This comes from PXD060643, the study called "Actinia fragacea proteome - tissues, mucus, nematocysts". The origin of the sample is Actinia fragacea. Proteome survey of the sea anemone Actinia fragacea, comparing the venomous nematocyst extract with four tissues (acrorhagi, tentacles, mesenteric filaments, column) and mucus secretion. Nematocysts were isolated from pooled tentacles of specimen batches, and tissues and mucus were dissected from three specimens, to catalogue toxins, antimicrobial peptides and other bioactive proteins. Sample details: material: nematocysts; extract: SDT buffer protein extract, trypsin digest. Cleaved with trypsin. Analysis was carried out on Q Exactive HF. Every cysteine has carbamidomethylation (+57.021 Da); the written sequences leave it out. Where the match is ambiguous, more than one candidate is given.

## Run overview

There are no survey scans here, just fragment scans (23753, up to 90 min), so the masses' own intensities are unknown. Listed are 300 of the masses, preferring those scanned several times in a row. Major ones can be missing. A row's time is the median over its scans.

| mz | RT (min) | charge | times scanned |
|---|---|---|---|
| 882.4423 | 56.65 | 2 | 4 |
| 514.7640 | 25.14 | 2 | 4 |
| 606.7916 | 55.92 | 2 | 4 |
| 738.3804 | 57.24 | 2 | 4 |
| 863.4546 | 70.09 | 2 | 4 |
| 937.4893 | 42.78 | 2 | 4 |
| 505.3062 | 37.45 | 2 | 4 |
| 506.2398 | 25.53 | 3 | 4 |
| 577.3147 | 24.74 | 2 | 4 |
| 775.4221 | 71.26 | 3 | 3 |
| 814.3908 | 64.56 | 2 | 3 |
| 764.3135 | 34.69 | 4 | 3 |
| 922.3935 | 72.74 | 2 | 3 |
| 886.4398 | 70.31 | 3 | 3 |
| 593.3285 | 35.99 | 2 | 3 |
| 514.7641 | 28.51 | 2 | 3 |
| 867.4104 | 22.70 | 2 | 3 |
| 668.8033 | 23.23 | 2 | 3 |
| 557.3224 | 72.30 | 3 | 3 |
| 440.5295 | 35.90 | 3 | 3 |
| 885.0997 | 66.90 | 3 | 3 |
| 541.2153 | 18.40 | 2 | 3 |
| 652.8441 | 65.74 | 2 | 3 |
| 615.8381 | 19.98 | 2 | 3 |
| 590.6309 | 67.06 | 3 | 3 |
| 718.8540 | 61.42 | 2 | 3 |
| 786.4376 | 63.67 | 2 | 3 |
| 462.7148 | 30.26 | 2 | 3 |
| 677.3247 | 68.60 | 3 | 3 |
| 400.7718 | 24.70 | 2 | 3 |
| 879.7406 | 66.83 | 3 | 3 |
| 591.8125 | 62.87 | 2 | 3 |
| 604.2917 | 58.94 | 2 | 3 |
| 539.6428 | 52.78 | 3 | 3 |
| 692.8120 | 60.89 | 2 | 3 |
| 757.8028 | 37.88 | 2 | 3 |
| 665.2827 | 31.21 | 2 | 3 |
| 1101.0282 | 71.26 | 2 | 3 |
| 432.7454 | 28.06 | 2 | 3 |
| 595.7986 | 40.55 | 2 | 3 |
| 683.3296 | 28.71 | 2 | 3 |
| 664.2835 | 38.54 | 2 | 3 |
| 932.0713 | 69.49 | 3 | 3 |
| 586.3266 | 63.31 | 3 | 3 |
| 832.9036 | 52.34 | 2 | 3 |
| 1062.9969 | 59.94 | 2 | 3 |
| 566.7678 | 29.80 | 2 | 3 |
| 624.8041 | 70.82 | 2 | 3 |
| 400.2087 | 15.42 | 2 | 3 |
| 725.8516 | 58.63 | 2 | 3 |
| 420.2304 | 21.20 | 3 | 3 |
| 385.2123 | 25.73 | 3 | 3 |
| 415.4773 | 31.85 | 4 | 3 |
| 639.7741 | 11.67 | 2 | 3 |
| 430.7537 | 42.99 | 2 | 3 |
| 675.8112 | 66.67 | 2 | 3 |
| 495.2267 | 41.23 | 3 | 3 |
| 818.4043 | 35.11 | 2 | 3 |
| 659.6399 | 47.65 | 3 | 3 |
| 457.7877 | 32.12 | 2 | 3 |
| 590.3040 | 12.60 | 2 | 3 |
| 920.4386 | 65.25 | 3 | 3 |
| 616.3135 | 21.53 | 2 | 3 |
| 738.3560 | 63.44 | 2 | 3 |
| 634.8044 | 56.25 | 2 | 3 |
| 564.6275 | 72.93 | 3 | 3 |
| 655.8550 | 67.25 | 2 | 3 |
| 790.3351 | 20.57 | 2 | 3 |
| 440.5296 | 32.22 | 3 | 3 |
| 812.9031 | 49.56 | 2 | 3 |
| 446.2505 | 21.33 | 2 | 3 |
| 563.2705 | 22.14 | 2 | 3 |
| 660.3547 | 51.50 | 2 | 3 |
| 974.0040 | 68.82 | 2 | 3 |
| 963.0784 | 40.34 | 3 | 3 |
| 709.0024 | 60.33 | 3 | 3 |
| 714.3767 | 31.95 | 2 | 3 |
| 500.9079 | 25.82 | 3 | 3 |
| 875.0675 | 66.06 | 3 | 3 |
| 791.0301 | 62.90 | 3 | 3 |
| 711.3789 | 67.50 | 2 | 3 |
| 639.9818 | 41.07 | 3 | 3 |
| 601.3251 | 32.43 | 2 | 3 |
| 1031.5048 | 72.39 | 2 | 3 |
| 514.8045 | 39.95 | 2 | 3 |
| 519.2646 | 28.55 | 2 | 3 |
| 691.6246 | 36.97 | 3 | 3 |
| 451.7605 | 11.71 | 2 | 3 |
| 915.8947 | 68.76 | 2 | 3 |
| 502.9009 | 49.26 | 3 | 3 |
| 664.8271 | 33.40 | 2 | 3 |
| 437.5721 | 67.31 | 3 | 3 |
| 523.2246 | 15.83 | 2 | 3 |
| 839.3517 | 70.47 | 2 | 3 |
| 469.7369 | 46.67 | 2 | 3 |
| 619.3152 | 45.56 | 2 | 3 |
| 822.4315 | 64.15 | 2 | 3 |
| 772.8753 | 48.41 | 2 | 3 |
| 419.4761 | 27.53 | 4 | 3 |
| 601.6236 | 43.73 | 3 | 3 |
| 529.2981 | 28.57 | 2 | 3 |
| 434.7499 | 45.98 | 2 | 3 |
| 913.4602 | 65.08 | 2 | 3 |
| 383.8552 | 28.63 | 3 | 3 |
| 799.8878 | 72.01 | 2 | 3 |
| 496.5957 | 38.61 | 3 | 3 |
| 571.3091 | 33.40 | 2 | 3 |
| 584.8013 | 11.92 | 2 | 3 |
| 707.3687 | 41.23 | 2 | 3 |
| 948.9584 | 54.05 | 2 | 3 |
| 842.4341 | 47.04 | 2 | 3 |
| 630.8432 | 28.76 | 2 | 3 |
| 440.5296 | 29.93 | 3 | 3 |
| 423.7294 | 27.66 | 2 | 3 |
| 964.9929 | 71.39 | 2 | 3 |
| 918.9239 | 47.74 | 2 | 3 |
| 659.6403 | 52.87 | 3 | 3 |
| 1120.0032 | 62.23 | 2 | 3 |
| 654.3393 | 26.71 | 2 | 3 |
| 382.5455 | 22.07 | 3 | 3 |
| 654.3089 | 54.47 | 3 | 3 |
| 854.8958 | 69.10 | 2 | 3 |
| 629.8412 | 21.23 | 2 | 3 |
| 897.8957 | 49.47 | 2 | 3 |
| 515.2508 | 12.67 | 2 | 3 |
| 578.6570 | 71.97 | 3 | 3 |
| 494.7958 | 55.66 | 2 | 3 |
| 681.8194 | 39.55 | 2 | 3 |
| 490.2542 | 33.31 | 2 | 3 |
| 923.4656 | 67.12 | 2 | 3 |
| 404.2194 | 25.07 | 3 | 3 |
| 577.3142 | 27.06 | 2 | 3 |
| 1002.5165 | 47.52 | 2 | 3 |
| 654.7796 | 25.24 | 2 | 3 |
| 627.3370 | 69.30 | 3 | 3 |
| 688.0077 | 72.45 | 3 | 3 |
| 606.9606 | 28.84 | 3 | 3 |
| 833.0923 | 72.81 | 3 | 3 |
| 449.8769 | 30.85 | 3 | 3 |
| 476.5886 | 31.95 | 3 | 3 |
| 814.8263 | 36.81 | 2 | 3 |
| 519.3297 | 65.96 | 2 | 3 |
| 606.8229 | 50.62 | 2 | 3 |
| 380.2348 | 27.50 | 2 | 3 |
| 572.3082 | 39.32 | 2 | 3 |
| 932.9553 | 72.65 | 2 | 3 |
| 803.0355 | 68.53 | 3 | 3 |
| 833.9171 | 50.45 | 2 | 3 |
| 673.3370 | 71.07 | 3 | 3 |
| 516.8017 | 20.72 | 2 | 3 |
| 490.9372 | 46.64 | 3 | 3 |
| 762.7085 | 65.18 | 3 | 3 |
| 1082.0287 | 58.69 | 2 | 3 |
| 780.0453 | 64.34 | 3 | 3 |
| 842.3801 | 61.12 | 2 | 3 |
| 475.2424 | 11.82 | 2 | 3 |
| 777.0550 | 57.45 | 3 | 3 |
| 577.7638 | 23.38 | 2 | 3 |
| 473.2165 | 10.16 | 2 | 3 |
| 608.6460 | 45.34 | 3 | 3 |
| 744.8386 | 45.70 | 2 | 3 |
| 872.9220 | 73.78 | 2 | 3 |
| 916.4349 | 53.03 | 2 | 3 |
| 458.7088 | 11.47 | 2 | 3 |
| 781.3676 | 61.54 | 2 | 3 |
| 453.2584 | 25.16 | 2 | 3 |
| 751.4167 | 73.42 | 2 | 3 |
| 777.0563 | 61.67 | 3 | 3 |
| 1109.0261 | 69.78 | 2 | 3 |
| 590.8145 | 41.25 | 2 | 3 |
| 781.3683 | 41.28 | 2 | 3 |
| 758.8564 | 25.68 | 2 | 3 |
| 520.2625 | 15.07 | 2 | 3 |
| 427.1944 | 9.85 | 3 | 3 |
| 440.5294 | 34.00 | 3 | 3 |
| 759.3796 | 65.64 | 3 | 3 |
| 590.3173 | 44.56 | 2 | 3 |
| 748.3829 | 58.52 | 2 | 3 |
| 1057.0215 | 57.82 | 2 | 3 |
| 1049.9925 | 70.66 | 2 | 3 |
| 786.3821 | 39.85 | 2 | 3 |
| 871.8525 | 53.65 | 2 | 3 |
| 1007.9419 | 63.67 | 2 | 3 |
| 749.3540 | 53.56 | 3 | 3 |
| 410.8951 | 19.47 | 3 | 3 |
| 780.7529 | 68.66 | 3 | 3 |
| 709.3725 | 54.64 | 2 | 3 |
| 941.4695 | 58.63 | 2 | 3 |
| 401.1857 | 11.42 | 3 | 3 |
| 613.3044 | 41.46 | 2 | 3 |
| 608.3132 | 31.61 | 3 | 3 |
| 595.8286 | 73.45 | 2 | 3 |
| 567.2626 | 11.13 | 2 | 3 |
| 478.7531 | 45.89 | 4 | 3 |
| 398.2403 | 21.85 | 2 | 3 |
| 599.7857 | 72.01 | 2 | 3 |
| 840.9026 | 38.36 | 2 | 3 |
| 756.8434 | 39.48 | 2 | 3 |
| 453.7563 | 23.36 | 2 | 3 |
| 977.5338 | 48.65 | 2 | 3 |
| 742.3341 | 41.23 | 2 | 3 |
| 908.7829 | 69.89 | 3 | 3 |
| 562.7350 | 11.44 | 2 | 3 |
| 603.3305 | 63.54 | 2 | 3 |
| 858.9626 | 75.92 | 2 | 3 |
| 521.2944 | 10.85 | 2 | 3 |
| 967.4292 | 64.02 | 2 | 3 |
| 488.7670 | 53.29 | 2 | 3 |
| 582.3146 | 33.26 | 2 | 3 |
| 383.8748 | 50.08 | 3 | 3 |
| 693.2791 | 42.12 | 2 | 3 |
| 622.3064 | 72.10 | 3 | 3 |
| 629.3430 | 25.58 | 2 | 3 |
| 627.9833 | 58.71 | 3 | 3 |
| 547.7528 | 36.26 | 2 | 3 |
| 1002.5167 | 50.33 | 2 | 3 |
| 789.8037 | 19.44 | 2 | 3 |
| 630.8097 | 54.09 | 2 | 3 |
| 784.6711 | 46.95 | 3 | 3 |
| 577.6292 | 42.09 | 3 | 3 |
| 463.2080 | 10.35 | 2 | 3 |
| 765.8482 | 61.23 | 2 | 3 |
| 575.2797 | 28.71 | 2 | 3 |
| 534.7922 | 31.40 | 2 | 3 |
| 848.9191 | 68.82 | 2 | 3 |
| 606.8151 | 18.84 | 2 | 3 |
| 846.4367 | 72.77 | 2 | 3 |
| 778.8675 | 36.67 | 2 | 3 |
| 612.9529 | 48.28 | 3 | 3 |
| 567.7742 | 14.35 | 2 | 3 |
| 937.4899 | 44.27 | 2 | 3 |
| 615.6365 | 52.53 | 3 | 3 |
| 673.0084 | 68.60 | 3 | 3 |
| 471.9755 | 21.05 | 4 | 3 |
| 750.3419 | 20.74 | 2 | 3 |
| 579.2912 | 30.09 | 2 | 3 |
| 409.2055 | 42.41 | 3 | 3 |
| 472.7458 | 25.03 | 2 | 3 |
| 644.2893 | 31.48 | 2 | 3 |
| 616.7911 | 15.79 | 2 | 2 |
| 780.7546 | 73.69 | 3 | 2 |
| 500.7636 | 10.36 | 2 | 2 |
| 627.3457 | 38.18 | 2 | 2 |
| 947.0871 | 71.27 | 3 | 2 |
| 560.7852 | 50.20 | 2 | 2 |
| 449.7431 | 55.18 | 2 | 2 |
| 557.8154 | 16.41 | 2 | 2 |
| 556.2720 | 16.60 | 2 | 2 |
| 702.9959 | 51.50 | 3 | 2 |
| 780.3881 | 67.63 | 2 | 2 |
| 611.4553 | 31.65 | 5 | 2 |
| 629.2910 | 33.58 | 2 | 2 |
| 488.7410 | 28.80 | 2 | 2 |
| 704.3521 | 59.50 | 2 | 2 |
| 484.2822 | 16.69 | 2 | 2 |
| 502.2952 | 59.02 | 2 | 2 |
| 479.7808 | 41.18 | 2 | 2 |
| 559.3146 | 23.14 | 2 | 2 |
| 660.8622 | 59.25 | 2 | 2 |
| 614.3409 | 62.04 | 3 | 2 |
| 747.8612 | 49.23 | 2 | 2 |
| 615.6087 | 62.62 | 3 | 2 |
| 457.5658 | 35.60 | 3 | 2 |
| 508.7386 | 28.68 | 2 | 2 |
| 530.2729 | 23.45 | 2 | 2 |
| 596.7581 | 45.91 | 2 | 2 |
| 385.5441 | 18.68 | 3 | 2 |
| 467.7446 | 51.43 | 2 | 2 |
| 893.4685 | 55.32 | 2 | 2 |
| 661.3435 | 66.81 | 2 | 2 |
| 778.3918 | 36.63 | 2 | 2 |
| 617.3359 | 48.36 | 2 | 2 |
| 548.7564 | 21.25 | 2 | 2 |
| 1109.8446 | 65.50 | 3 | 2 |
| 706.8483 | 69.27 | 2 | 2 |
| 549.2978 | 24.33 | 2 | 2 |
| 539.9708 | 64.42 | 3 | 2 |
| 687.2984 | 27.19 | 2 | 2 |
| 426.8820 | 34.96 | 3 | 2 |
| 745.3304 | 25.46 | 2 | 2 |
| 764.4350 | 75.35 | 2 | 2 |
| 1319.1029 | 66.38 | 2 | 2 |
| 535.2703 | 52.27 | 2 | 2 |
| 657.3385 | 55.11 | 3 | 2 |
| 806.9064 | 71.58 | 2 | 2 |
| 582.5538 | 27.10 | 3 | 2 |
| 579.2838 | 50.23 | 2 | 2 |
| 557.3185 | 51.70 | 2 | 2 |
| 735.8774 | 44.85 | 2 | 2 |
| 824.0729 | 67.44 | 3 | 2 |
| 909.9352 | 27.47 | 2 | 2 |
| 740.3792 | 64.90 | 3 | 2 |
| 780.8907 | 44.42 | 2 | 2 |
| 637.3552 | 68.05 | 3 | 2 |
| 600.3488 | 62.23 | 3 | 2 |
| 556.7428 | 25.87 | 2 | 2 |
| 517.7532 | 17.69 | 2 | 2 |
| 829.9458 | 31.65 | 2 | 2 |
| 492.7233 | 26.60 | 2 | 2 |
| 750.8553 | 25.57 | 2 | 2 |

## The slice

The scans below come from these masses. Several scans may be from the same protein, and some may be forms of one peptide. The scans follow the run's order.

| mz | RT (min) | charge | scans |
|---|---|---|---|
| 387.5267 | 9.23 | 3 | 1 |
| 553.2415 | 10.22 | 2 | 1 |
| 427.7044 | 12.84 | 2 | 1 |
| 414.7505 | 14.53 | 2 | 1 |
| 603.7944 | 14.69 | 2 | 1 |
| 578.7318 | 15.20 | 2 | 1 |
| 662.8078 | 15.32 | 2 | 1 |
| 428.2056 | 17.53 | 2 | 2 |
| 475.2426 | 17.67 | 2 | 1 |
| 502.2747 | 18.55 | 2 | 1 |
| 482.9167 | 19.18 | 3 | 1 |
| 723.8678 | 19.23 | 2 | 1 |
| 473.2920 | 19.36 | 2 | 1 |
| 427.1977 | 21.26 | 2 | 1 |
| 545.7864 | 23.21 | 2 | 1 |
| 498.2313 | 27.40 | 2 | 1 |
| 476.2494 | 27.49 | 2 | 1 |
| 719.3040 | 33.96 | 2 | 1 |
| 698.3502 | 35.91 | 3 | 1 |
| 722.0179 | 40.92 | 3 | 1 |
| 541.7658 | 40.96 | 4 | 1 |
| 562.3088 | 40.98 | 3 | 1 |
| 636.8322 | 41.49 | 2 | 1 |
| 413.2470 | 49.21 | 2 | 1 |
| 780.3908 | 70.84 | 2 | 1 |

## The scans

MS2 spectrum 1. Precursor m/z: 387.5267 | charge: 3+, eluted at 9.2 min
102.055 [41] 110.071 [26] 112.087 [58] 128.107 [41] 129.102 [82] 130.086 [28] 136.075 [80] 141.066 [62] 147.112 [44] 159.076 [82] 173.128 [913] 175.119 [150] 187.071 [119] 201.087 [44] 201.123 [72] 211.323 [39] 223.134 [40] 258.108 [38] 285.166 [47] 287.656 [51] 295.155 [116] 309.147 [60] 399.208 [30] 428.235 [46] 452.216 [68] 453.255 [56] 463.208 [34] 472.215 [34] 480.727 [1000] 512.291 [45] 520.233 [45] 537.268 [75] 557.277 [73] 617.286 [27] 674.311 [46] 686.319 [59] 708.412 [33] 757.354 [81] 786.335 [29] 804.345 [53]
Best match: SLGEAEENRR
Conf.: very strong
Source protein: Rootletin-like isoform X2 (LOC116290534, A0A6P8HLA1, Actinia tenebrosa)
Fragment matches: 102.055: imm. E; 112.087: imm. R-NH3; 159.076: int(GE-CO); 173.128: a2; 175.119: y1; 187.071: int(GE); 201.087: int(EA); 201.123: b2; 223.134: y3^2+; 258.108: int(GEA); 287.656: y4^2+; 428.235: y3-NH3; 452.216: y7^2+; 472.215: y8-NH3^2+; 480.727: y8^2+; 537.268: y9^2+; 557.277: y4-NH3; 686.319: y5-NH3; 757.354: y6-NH3

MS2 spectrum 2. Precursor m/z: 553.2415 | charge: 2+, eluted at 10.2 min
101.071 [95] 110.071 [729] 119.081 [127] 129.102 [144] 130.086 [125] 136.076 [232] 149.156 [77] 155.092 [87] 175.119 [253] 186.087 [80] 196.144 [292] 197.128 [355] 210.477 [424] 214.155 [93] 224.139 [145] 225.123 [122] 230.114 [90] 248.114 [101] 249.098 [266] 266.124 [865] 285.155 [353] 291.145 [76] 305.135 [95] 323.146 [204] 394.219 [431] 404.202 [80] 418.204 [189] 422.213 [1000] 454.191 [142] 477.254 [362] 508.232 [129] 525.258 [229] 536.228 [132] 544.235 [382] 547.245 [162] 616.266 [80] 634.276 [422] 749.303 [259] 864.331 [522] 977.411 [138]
Best match: QLDDSENER
Conf.: very strong
Source protein: Rootletin-like isoform X2 (LOC116290534, A0A6P8HLA1, Actinia tenebrosa)
Fragment matches: 101.071: a1; 175.119: y1; 214.155: a2; 224.139: b2-H2O; 225.123: b2-NH3; 418.204: y3; 454.191: b4-H2O; 544.235: precursor-H2O^2+; 547.245: y4; 616.266: y5-H2O; 634.276: y5; 749.303: y6; 864.331: y7; 977.411: y8

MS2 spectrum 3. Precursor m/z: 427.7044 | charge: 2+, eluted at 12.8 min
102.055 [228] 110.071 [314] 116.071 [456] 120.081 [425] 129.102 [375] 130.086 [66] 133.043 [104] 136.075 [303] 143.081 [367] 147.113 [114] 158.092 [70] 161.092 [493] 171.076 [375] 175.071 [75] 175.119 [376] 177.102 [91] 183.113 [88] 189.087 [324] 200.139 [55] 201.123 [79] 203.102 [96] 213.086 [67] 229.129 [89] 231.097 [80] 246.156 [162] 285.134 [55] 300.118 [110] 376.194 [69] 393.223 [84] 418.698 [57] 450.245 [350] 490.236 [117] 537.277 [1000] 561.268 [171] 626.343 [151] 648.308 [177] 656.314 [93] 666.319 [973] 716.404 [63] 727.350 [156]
Best match: STESGFAR
Conf.: very strong
Source protein: Rootletin-like isoform X2 (LOC116290534, A0A6P8HLA1, Actinia tenebrosa)
Fragment matches: 102.055: imm. E; 120.081: imm. F; 158.092: y1-NH3; 161.092: a2; 171.076: b2-H2O; 175.119: y1; 189.087: b2; 203.102: int(TE-CO); 213.086: int(TE-H2O); 229.129: y2-NH3; 231.097: int(TE); 246.156: y2; 300.118: b3-H2O; 376.194: y3-NH3; 393.223: y3; 418.698: precursor-H2O^2+; 450.245: y4; 537.277: y5; 648.308: y6-H2O; 666.319: y6

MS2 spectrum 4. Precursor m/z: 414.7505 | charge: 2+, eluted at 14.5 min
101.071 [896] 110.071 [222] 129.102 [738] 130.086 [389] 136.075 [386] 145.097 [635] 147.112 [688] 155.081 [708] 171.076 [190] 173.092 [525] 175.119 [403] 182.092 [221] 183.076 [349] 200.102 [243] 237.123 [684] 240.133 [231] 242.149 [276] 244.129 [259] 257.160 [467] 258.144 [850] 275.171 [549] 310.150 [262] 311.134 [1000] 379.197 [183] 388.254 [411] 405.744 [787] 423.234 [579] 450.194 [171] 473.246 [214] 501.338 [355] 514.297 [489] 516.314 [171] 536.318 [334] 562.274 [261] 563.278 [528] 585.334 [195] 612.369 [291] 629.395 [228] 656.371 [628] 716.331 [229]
Best match: QAQLIQK
Conf.: very strong
Source protein: Rootletin-like isoform X2 (LOC116290534, A0A6P8HLA1, Actinia tenebrosa)
Fragment matches: 101.071: a1; 129.102: y1-H2O; 130.086: y1-NH3; 147.112: y1; 182.092: b2-H2O; 183.076: b2-NH3; 200.102: b2; 242.149: int(QL); 257.160: y2-H2O; 258.144: y2-NH3; 275.171: y2; 310.150: b3-H2O; 311.134: b3-NH3; 388.254: y3; 405.744: precursor-H2O^2+; 423.234: b4-H2O; 501.338: y4; 536.318: b5-H2O; 612.369: y5-NH3; 629.395: y5
Another precursor seems to contribute: TAAAPIER, 2+, precursor 414.73. Ions: 173.092: b2; 175.119: y1; 244.129: b3; 514.297: y4; 585.334: y5; 656.371: y6

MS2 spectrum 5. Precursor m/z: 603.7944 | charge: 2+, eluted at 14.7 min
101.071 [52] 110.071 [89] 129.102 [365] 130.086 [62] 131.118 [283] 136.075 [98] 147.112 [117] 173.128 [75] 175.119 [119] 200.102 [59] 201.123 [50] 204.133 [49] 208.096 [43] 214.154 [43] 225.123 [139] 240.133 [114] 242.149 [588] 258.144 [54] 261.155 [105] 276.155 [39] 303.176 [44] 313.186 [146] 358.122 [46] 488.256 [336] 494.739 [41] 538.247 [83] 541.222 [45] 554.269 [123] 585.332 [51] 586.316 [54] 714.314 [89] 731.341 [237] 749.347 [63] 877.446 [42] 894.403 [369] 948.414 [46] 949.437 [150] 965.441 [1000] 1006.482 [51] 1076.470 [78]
Best match: LQAYQDGQQR
Conf.: very strong
Source protein: Rootletin-like isoform X2 (LOC116290534, A0A6P8HLA1, Actinia tenebrosa)
Fragment matches: 101.071: imm. Q; 136.075: imm. Y; 175.119: y1; 200.102: int(QA); 214.154: a2; 225.123: b2-NH3; 242.149: b2; 303.176: y2; 313.186: b3; 488.256: y4; 538.247: y9-H2O^2+; 714.314: y6-NH3; 731.341: y6; 894.403: y7; 948.414: y8-NH3; 965.441: y8; 1076.470: y9-NH3

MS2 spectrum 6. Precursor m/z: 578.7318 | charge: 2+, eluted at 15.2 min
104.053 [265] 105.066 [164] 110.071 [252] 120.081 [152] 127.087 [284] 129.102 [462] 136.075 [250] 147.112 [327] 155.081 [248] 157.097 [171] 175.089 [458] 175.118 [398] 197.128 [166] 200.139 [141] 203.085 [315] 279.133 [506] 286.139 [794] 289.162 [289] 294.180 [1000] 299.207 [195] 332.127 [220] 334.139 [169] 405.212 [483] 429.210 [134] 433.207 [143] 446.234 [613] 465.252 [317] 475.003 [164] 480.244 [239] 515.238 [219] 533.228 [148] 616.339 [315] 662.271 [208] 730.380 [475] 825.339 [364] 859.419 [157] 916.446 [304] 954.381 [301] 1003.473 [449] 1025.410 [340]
Best match: MAEYEEDNR
Conf.: very strong
Source protein: Rootletin-like isoform X2 (LOC116290534, A0A6P8HLA1, Actinia tenebrosa)
Fragment matches: 104.053: imm. M; 136.075: imm. Y; 175.089: a2; 175.118: y1; 203.085: b2; 289.162: y2; 332.127: b3; 533.228: y4; 662.271: y5; 825.339: y6; 954.381: y7; 1025.410: y8

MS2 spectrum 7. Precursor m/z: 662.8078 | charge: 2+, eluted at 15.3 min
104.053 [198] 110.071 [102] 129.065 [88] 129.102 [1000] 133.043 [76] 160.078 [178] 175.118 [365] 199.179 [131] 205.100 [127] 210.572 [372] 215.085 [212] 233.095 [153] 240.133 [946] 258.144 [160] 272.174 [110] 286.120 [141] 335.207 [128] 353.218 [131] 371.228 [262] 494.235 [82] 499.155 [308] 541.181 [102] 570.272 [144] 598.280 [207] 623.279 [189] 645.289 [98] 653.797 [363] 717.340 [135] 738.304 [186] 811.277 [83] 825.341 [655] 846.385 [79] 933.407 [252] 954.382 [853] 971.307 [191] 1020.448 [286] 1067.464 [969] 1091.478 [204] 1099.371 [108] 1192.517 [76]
Best match: EKLESDEMTSR
Conf.: very strong
Source protein: Rootletin-like isoform X2 (LOC116290534, A0A6P8HLA1, Actinia tenebrosa)
Fragment matches: 104.053: imm. M; 175.118: y1; 205.100: int(MT-CO); 215.085: int(MT-H2O); 233.095: int(MT); 240.133: b2-H2O; 258.144: b2; 353.218: b3-H2O; 371.228: b3; 494.235: y4; 570.272: b5-NH3; 598.280: y10^2+; 623.279: y5; 653.797: precursor-H2O^2+; 738.304: y6; 825.341: y7; 954.382: y8; 1067.464: y9

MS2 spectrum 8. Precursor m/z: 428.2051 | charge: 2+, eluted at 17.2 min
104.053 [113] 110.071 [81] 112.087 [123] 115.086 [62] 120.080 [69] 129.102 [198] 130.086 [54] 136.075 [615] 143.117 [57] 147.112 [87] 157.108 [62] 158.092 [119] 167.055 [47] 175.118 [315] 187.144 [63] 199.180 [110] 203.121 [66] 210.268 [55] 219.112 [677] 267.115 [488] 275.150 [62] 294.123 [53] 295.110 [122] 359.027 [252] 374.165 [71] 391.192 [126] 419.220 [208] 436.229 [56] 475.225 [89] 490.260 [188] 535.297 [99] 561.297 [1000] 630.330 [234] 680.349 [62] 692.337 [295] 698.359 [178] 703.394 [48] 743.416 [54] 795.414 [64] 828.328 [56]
Best match: YMAVSER
Conf.: very strong
Source protein: Rootletin-like isoform X2 (LOC116290534, A0A6P8HLA1, Actinia tenebrosa)
Fragment matches: 104.053: imm. M; 112.087: imm. R-NH3; 136.075: imm. Y; 157.108: y1-H2O; 158.092: y1-NH3; 175.118: y1; 267.115: a2; 295.110: b2; 374.165: y3-NH3; 391.192: y3; 490.260: y4; 561.297: y5; 692.337: y6

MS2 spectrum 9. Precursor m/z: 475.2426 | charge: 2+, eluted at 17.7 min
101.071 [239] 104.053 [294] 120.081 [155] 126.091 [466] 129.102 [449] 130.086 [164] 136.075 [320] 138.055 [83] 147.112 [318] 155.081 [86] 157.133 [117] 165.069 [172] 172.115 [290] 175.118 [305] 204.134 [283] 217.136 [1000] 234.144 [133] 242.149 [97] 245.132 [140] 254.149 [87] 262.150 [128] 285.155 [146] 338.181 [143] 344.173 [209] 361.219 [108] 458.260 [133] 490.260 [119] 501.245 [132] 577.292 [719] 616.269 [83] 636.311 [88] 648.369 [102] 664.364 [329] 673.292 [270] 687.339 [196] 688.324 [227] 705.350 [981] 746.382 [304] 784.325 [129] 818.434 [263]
Best match: MLQSEVSR
Conf.: very strong
Source protein: Rootletin-like isoform X2 (LOC116290534, A0A6P8HLA1, Actinia tenebrosa)
Fragment matches: 101.071: imm. Q; 104.053: imm. M; 175.118: y1; 217.136: a2; 242.149: int(LQ); 245.132: b2; 262.150: y2; 344.173: y6-H2O^2+; 361.219: y3; 490.260: y4; 577.292: y5; 687.339: y6-H2O; 688.324: b6; 705.350: y6; 818.434: y7

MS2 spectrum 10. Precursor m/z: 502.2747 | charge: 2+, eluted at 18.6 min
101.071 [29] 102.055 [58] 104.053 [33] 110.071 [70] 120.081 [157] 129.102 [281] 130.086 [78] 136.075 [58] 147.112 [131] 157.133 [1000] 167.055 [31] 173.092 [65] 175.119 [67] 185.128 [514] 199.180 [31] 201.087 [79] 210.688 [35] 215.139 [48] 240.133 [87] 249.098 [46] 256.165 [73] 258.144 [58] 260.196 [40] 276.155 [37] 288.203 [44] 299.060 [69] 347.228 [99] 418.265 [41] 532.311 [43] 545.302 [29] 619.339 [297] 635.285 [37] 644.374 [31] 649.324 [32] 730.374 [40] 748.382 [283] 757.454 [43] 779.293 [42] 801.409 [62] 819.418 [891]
Best match: ALAESNASLK
Conf.: very strong
Source protein: Rootletin-like isoform X2 (LOC116290534, A0A6P8HLA1, Actinia tenebrosa)
Fragment matches: 102.055: imm. E; 129.102: y1-H2O; 130.086: y1-NH3; 147.112: y1; 157.133: a2; 173.092: int(AE-CO); 185.128: b2; 201.087: int(AE); 256.165: b3; 258.144: y5-NH3^2+; 260.196: y2; 347.228: y3; 418.265: y4; 532.311: y5; 619.339: y6; 730.374: y7-H2O; 748.382: y7; 801.409: y8-H2O; 819.418: y8

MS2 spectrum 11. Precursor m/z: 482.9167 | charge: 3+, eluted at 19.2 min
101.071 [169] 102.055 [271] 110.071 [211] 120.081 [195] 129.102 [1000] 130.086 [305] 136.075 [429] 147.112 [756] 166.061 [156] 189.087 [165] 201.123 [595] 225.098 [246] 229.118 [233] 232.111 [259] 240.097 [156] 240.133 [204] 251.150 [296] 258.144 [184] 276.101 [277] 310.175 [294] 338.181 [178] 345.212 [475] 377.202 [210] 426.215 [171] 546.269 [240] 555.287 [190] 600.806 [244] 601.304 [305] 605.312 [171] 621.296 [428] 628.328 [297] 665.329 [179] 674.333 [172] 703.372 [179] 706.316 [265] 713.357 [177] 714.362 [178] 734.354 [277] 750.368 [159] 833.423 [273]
Best match: VEQEKVELDTEK
Conf.: very strong
Source protein: Rootletin-like isoform X2 (LOC116290534, A0A6P8HLA1, Actinia tenebrosa)
Fragment matches: 101.071: imm. Q; 102.055: imm. E; 129.102: y1-H2O; 130.086: y1-NH3; 147.112: y1; 201.123: a2; 229.118: b2; 258.144: y2-H2O; 377.202: y3; 600.806: y10-H2O^2+; 601.304: y10-NH3^2+; 605.312: y5; 665.329: y11-H2O^2+; 674.333: y11^2+; 734.354: y6; 833.423: y7

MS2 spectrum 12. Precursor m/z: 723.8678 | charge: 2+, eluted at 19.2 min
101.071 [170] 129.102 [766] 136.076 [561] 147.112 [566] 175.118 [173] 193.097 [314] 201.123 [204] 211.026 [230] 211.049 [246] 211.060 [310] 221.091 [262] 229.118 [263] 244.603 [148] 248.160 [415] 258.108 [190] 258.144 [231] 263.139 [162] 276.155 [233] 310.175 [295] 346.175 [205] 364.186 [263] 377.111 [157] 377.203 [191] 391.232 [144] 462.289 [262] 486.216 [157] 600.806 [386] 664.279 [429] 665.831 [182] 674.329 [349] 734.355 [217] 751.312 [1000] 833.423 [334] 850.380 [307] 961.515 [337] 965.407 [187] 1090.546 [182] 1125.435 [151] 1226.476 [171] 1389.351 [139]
The same neutral mass as scan 11, in a different charge state and at about the same time. The peaks in common include scan 11's b2, y1, y3, y6, y7 and y11^2+.
Best match: VEQEKVELDTEK
Conf.: very strong
Source protein: Rootletin-like isoform X2 (LOC116290534, A0A6P8HLA1, Actinia tenebrosa)
Fragment matches: 101.071: imm. Q; 129.102: y1-H2O; 147.112: y1; 201.123: a2; 229.118: b2; 258.144: y2-H2O; 276.155: y2; 377.203: y3; 486.216: b4; 600.806: y10-H2O^2+; 674.329: y11^2+; 734.355: y6; 833.423: y7; 961.515: y8; 1090.546: y9

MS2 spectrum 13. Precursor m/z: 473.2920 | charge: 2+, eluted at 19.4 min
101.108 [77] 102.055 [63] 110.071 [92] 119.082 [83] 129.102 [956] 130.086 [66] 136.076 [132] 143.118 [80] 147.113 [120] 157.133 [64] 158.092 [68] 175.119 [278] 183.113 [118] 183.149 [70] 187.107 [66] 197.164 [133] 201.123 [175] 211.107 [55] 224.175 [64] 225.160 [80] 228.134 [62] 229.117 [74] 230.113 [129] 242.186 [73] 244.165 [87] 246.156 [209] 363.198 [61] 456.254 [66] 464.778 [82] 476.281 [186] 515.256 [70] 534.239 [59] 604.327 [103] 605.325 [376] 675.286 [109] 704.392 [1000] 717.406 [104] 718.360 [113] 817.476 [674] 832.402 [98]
Best match: KLVELTSR
Conf.: very strong
Source protein: Rootletin-like isoform X2 (LOC116290534, A0A6P8HLA1, Actinia tenebrosa)
Fragment matches: 101.108: a1; 102.055: imm. E; 158.092: y1-NH3; 175.119: y1; 201.123: int(VE-CO); 211.107: int(VE-H2O); 224.175: b2-H2O; 225.160: b2-NH3; 229.117: int(VE); 242.186: b2; 363.198: y3; 464.778: precursor-NH3^2+; 476.281: y4; 605.325: y5; 704.392: y6; 817.476: y7

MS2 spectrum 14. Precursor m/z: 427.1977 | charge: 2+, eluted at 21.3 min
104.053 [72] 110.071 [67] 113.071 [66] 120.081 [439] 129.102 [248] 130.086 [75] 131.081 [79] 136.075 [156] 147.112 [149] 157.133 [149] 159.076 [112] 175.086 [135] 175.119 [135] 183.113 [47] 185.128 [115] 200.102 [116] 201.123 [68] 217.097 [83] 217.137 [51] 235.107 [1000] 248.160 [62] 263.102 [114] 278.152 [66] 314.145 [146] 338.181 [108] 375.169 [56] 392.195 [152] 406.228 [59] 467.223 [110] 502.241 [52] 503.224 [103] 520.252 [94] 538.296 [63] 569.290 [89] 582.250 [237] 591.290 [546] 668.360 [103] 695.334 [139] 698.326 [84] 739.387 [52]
Best match: DFAQNMK
Conf.: very strong
Source protein: Rootletin-like isoform X2 (LOC116290534, A0A6P8HLA1, Actinia tenebrosa)
Fragment matches: 104.053: imm. M; 120.081: imm. F; 129.102: y1-H2O; 130.086: y1-NH3; 147.112: y1; 200.102: int(AQ); 235.107: a2; 263.102: b2; 278.152: y2; 314.145: int(AQN); 375.169: y3-NH3; 392.195: y3; 502.241: y4-H2O; 503.224: y4-NH3; 520.252: y4; 591.290: y5

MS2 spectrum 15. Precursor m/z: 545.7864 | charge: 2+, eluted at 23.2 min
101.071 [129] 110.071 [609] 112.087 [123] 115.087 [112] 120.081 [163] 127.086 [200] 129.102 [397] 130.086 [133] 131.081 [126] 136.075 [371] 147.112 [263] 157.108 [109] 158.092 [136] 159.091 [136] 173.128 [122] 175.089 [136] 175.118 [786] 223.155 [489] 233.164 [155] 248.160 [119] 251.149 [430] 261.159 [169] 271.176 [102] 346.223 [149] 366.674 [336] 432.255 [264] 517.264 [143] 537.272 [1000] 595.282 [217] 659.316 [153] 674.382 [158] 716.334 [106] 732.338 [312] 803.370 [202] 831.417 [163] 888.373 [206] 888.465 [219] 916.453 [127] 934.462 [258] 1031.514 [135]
Best match: RMELEGSIR
Conf.: very strong
Source protein: Rootletin-like isoform X2 (LOC116290534, A0A6P8HLA1, Actinia tenebrosa)
Fragment matches: 112.087: imm. R-NH3; 157.108: y1-H2O; 158.092: y1-NH3; 175.118: y1; 271.176: y2-NH3; 432.255: y4; 537.272: precursor-NH3^2+; 659.316: b5; 674.382: y6; 716.334: b6; 803.370: b7; 916.453: b8; 934.462: y8

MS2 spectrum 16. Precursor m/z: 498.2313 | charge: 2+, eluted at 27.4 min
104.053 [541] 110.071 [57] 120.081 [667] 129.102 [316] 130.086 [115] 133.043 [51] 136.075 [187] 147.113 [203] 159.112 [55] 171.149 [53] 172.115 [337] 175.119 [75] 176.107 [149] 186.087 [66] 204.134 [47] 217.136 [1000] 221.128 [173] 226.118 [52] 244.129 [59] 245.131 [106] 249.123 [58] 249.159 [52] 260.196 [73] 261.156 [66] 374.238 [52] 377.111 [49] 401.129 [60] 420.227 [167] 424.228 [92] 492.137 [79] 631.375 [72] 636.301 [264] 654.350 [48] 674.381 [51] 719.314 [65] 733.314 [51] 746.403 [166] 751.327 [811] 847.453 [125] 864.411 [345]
Best match: MLDSECLK
Conf.: very strong
Source protein: Rootletin-like isoform X2 (LOC116290534, A0A6P8HLA1, Actinia tenebrosa)
Fragment matches: 104.053: imm. M; 129.102: y1-H2O; 130.086: y1-NH3; 133.043: imm. C(cam); 147.113: y1; 217.136: a2; 245.131: b2; 260.196: y2; 377.111: int(SEC); 420.227: y3; 492.137: int(DSEC); 636.301: y5; 733.314: y6-H2O; 751.327: y6; 864.411: y7

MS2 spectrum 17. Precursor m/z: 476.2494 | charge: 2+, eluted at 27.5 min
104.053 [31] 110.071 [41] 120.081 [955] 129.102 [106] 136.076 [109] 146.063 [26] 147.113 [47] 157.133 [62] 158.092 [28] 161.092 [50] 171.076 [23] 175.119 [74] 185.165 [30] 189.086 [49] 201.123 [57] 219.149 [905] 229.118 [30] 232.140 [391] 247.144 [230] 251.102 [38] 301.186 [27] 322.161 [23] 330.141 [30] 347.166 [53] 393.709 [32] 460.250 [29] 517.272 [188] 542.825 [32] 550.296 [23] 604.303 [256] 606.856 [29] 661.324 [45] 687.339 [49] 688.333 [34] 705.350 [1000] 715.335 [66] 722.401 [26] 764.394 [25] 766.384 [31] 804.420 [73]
Best match: FVTSGIDGR
Conf.: very strong
Source protein: Actin-related protein 2/3 complex subunit (LOC116291185, A0A6P8HNC4, Actinia tenebrosa)
Fragment matches: 120.081: imm. F; 158.092: y1-NH3; 161.092: int(TS-CO); 171.076: int(TS-H2O); 175.119: y1; 189.086: int(TS); 201.123: int(VT); 219.149: a2; 229.118: int(ID); 232.140: y2; 247.144: b2; 330.141: y3-NH3; 347.166: y3; 393.709: y8-H2O^2+; 460.250: y4; 517.272: y5; 604.303: y6; 687.339: y7-H2O; 705.350: y7; 804.420: y8

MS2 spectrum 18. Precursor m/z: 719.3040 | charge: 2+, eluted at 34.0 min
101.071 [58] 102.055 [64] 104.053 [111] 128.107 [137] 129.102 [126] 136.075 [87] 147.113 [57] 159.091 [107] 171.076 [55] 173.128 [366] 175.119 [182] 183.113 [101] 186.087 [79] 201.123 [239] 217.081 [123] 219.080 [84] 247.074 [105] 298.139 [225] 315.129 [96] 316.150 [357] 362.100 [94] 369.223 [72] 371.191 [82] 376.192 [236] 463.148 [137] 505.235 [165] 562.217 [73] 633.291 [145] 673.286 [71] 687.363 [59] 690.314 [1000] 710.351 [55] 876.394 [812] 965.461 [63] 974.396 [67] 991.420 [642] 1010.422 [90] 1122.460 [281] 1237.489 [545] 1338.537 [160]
Best match: VTDMDWGQESNR
Conf.: very strong
Source protein: Actin-related protein 2/3 complex subunit (LOC116291185, A0A6P8HNC4, Actinia tenebrosa)
Fragment matches: 101.071: imm. Q; 102.055: imm. E; 104.053: imm. M; 159.091: imm. W; 173.128: a2; 175.119: y1; 183.113: b2-H2O; 186.087: int(GQ); 201.123: b2; 217.081: int(TD); 219.080: int(DM-CO); 247.074: int(DM); 298.139: b3-H2O; 315.129: int(GQE); 316.150: b3; 362.100: int(DMD); 376.192: y3; 463.148: int(TDMD); 505.235: y4; 562.217: b5; 633.291: y5; 673.286: y6-NH3; 690.314: y6; 876.394: y7; 974.396: y8-NH3; 991.420: y8; 1122.460: y9; 1237.489: y10; 1338.537: y11

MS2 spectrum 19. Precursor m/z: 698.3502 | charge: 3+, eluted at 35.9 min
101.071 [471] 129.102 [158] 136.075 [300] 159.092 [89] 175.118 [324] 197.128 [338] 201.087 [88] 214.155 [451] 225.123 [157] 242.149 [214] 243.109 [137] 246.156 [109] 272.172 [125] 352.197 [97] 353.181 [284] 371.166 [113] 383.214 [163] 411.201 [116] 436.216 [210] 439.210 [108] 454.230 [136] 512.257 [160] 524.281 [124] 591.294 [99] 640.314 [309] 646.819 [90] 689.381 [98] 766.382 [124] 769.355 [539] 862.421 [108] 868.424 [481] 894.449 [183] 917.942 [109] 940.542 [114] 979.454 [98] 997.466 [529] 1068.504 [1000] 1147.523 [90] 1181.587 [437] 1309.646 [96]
Best match: QLQTANQQLAEVEQEHAR
Conf.: very strong
Source protein: Rootletin-like isoform X2 (LOC116290534, A0A6P8HLA1, Actinia tenebrosa)
Fragment matches: 101.071: a1; 175.118: y1; 201.087: int(AE); 214.155: a2; 225.123: b2-NH3; 242.149: b2; 243.109: int(NQ); 246.156: y2; 352.197: b3-H2O; 353.181: b3-NH3; 371.166: int(NQQ); 383.214: y3; 454.230: b4-NH3; 512.257: y4; 524.281: b5-H2O; 591.294: y10^2+; 640.314: y5; 646.819: y11-NH3^2+; 766.382: b7-H2O; 769.355: y6; 862.421: y15^2+; 868.424: y7; 917.942: y16-NH3^2+; 979.454: y8-H2O; 997.466: y8; 1068.504: y9; 1181.587: y10; 1309.646: y11

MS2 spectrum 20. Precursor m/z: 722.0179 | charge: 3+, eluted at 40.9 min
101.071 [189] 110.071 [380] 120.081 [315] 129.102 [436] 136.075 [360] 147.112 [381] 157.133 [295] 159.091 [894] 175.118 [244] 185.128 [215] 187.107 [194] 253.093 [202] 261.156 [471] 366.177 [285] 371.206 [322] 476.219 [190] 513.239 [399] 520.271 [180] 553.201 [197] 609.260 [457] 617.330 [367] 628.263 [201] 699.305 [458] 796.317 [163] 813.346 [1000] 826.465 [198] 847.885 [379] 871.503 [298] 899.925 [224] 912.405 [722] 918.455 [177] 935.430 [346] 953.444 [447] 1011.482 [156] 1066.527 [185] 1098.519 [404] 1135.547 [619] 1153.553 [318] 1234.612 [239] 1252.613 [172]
Best match: LAWVGHDSSISVVNADHDNK
Conf.: very strong
Source protein: Actin-related protein 2/3 complex subunit (LOC116291185, A0A6P8HNC4, Actinia tenebrosa)
Fragment matches: 110.071: imm. H; 129.102: y1-H2O; 147.112: y1; 157.133: a2; 159.091: imm. W; 185.128: b2; 187.107: int(SV); 253.093: int(HD); 261.156: y2; 371.206: b3; 513.239: y4; 628.263: y5; 699.305: y6; 796.317: y7-NH3; 813.346: y7; 847.885: y16^2+; 912.405: y8; 935.430: b9-H2O; 953.444: b9; 1011.482: y9; 1066.527: b10; 1098.519: y10; 1135.547: b11-H2O; 1153.553: b11; 1234.612: b12-H2O; 1252.613: b12

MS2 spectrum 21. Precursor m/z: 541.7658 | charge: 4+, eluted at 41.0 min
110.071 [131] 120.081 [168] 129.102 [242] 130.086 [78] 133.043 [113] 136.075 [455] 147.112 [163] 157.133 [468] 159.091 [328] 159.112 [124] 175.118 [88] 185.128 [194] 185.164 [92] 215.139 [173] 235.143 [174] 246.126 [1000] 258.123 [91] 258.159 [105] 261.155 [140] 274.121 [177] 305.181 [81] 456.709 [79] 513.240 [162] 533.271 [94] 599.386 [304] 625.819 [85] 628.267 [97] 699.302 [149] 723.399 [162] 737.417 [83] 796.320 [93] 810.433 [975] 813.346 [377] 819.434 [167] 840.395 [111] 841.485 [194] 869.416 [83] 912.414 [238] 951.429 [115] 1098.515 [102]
Same neutral mass as scan 20, in a different charge state and at about the same time. Recurring here: scan 20's y1, y2, y4, y5, y6, y7, y8 and y10.
Best match: LAWVGHDSSISVVNADHDNK
Conf.: strong
Source protein: Actin-related protein 2/3 complex subunit (LOC116291185, A0A6P8HNC4, Actinia tenebrosa)
Fragment matches: 110.071: imm. H; 129.102: y1-H2O; 130.086: y1-NH3; 147.112: y1; 157.133: a2; 159.091: imm. W; 185.128: b2; 261.155: y2; 456.709: y8^2+; 513.240: y4; 628.267: y5; 699.302: y6; 796.320: y7-NH3; 813.346: y7; 912.414: y8; 1098.515: y10

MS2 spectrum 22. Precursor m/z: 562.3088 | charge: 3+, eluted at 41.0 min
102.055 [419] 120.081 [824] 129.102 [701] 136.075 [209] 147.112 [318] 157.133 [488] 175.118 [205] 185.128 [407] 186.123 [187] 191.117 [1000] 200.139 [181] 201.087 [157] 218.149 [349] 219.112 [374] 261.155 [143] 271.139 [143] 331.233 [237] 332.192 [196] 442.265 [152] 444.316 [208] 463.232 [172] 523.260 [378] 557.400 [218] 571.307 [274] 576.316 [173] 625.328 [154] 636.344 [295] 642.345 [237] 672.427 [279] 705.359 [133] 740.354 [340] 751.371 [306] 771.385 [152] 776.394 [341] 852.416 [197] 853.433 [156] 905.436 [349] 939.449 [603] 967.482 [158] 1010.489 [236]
Best match: KEALEAENQDLLLAK
Conf.: very strong
Source protein: Rootletin-like isoform X2 (LOC116290534, A0A6P8HLA1, Actinia tenebrosa)
Fragment matches: 102.055: imm. E; 129.102: y1-H2O; 147.112: y1; 200.139: y2-H2O; 218.149: y2; 331.233: y3; 442.265: b4; 444.316: y4; 557.400: y5; 571.307: b5; 642.345: b6; 672.427: y6; 771.385: b7
Another precursor seems to contribute: AFEAELMANK, 2+, precursor 562.28. Ions: 219.112: b2; 261.155: y2; 332.192: y3; 463.232: y4; 576.316: y5; 705.359: y6; 776.394: y7; 905.436: y8

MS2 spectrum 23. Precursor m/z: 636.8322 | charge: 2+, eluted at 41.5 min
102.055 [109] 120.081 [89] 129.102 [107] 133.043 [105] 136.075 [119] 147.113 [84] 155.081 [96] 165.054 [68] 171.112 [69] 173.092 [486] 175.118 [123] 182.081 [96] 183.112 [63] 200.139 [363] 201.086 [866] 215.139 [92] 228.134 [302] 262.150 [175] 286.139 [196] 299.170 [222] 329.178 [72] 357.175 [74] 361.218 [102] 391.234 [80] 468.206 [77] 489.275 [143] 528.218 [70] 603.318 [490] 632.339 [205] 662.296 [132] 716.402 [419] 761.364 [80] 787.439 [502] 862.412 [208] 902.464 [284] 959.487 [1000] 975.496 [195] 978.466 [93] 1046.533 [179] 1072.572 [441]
Best match: AELGDALNQVSR
Conf.: very strong
Source protein: Rootletin-like isoform X2 (LOC116290534, A0A6P8HLA1, Actinia tenebrosa)
Fragment matches: 102.055: imm. E; 171.112: int(LG); 173.092: a2; 175.118: y1; 200.139: int(LN-CO); 201.086: b2; 228.134: int(LN); 262.150: y2; 286.139: int(LGD); 299.170: int(ALN); 357.175: int(LGDA); 361.218: y3; 468.206: b5-H2O; 489.275: y4; 603.318: y5; 716.402: y6; 787.439: y7; 902.464: y8; 959.487: y9; 1072.572: y10

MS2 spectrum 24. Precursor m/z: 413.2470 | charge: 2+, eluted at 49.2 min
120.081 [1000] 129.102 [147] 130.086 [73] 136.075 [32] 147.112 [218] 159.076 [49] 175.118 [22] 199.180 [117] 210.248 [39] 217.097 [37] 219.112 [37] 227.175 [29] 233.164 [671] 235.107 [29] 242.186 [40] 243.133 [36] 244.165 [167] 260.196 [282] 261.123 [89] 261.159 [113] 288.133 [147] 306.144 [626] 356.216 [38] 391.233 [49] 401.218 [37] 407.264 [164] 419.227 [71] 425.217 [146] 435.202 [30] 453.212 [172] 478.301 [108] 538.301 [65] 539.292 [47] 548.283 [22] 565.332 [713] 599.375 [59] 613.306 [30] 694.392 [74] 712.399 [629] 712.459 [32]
Best match: IFSAFIK
Conf.: very strong
Source protein: Actin-related protein 2/3 complex subunit (LOC116291185, A0A6P8HNC4, Actinia tenebrosa)
Fragment matches: 120.081: imm. F; 129.102: y1-H2O; 130.086: y1-NH3; 147.112: y1; 159.076: int(SA); 217.097: int(FS-H2O); 219.112: int(AF); 233.164: a2; 235.107: int(FS); 242.186: y2-H2O; 260.196: y2; 261.159: b2; 288.133: int(FSA-H2O); 306.144: int(FSA); 391.233: a4; 401.218: b4-H2O; 407.264: y3; 419.227: b4; 453.212: int(FSAF); 478.301: y4; 548.283: b5-H2O; 565.332: y5; 694.392: y6-H2O; 712.399: y6

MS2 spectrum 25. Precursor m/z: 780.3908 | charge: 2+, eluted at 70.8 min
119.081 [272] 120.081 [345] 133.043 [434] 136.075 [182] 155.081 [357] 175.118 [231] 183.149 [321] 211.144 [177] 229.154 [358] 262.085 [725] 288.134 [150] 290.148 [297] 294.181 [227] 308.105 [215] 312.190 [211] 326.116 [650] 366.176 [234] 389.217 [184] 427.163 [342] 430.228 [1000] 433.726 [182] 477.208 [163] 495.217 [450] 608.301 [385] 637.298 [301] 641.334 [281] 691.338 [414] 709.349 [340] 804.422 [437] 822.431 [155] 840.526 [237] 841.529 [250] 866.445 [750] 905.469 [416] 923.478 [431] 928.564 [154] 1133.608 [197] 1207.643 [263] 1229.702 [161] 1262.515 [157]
Best match: EVHELTITPITCF
Conf.: very strong
Source protein: Actin-related protein 2/3 complex subunit (LOC116291185, A0A6P8HNC4, Actinia tenebrosa)
Fragment matches: 120.081: imm. F; 133.043: imm. C(cam); 183.149: int(PI-CO); 211.144: int(PI); 262.085: int(TC); 294.181: int(ITP-H2O); 308.105: y2-H2O; 312.190: int(ITP); 326.116: y2; 366.176: b3; 427.163: y3; 477.208: b4-H2O; 495.217: b4; 608.301: b5; 637.298: y5; 691.338: b6-H2O; 709.349: b6; 804.422: b7-H2O; 822.431: b7; 905.469: b8-H2O; 923.478: b8; 1133.608: b10

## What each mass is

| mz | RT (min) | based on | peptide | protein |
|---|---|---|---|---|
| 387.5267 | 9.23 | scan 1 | SLGEAEENRR | Rootletin-like isoform X2 (A0A6P8HLA1) |
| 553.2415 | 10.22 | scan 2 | QLDDSENER | Rootletin-like isoform X2 (A0A6P8HLA1) |
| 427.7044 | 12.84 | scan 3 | STESGFAR | Rootletin-like isoform X2 (A0A6P8HLA1) |
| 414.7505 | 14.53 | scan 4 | QAQLIQK | Rootletin-like isoform X2 (A0A6P8HLA1) |
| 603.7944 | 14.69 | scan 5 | LQAYQDGQQR | Rootletin-like isoform X2 (A0A6P8HLA1) |
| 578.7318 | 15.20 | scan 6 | MAEYEEDNR | Rootletin-like isoform X2 (A0A6P8HLA1) |
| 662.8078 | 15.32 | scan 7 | EKLESDEMTSR | Rootletin-like isoform X2 (A0A6P8HLA1) |
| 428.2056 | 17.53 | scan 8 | YMAVSER | Rootletin-like isoform X2 (A0A6P8HLA1) |
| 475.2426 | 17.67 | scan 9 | MLQSEVSR | Rootletin-like isoform X2 (A0A6P8HLA1) |
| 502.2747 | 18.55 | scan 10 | ALAESNASLK | Rootletin-like isoform X2 (A0A6P8HLA1) |
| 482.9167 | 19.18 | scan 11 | VEQEKVELDTEK | Rootletin-like isoform X2 (A0A6P8HLA1) |
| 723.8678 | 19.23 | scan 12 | VEQEKVELDTEK | Rootletin-like isoform X2 (A0A6P8HLA1) |
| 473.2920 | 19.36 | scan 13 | KLVELTSR | Rootletin-like isoform X2 (A0A6P8HLA1) |
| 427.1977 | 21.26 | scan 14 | DFAQNMK | Rootletin-like isoform X2 (A0A6P8HLA1) |
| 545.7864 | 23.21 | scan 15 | RMELEGSIR | Rootletin-like isoform X2 (A0A6P8HLA1) |
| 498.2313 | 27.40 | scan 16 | MLDSECLK | Rootletin-like isoform X2 (A0A6P8HLA1) |
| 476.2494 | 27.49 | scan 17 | FVTSGIDGR | Actin-related protein 2/3 complex subunit (A0A6P8HNC4) |
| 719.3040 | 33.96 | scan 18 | VTDMDWGQESNR | Actin-related protein 2/3 complex subunit (A0A6P8HNC4) |
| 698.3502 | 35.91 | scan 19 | QLQTANQQLAEVEQEHAR | Rootletin-like isoform X2 (A0A6P8HLA1) |
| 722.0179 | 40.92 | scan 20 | LAWVGHDSSISVVNADHDNK | Actin-related protein 2/3 complex subunit (A0A6P8HNC4) |
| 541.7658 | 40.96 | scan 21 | LAWVGHDSSISVVNADHDNK | Actin-related protein 2/3 complex subunit (A0A6P8HNC4) |
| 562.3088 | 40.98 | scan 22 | KEALEAENQDLLLAK | Rootletin-like isoform X2 (A0A6P8HLA1) |
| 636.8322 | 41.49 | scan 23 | AELGDALNQVSR | Rootletin-like isoform X2 (A0A6P8HLA1) |
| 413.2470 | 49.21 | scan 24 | IFSAFIK | Actin-related protein 2/3 complex subunit (A0A6P8HNC4) |
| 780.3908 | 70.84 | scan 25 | EVHELTITPITCF | Actin-related protein 2/3 complex subunit (A0A6P8HNC4) |

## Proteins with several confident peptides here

- Scans 1, 2, 3, 4, 5, 6, 7, 8, 9, 10, 11, 12, 13, 14, 15, 16, 19, 22 and 23: 18 peptides of Rootletin-like isoform X2 (LOC116290534, A0A6P8HLA1, Actinia tenebrosa). These scans cover residues 74-81, 100-106, 168-184, 446-453, 584-592, 819-830, 859-870, 923-932, 956-970, 1320-1327, 1381-1389, 1555-1561, 1601-1610, 1847-1855, 1930-1940 and 1965-1990 of its 2150 residues.
- Scans 17, 18, 20, 21, 24 and 25: 5 peptides of Actin-related protein 2/3 complex subunit (LOC116291185, A0A6P8HNC4, Actinia tenebrosa). These scans cover residues 5-17, 58-69, 171-177, 222-241 and 349-357 of its 376 residues.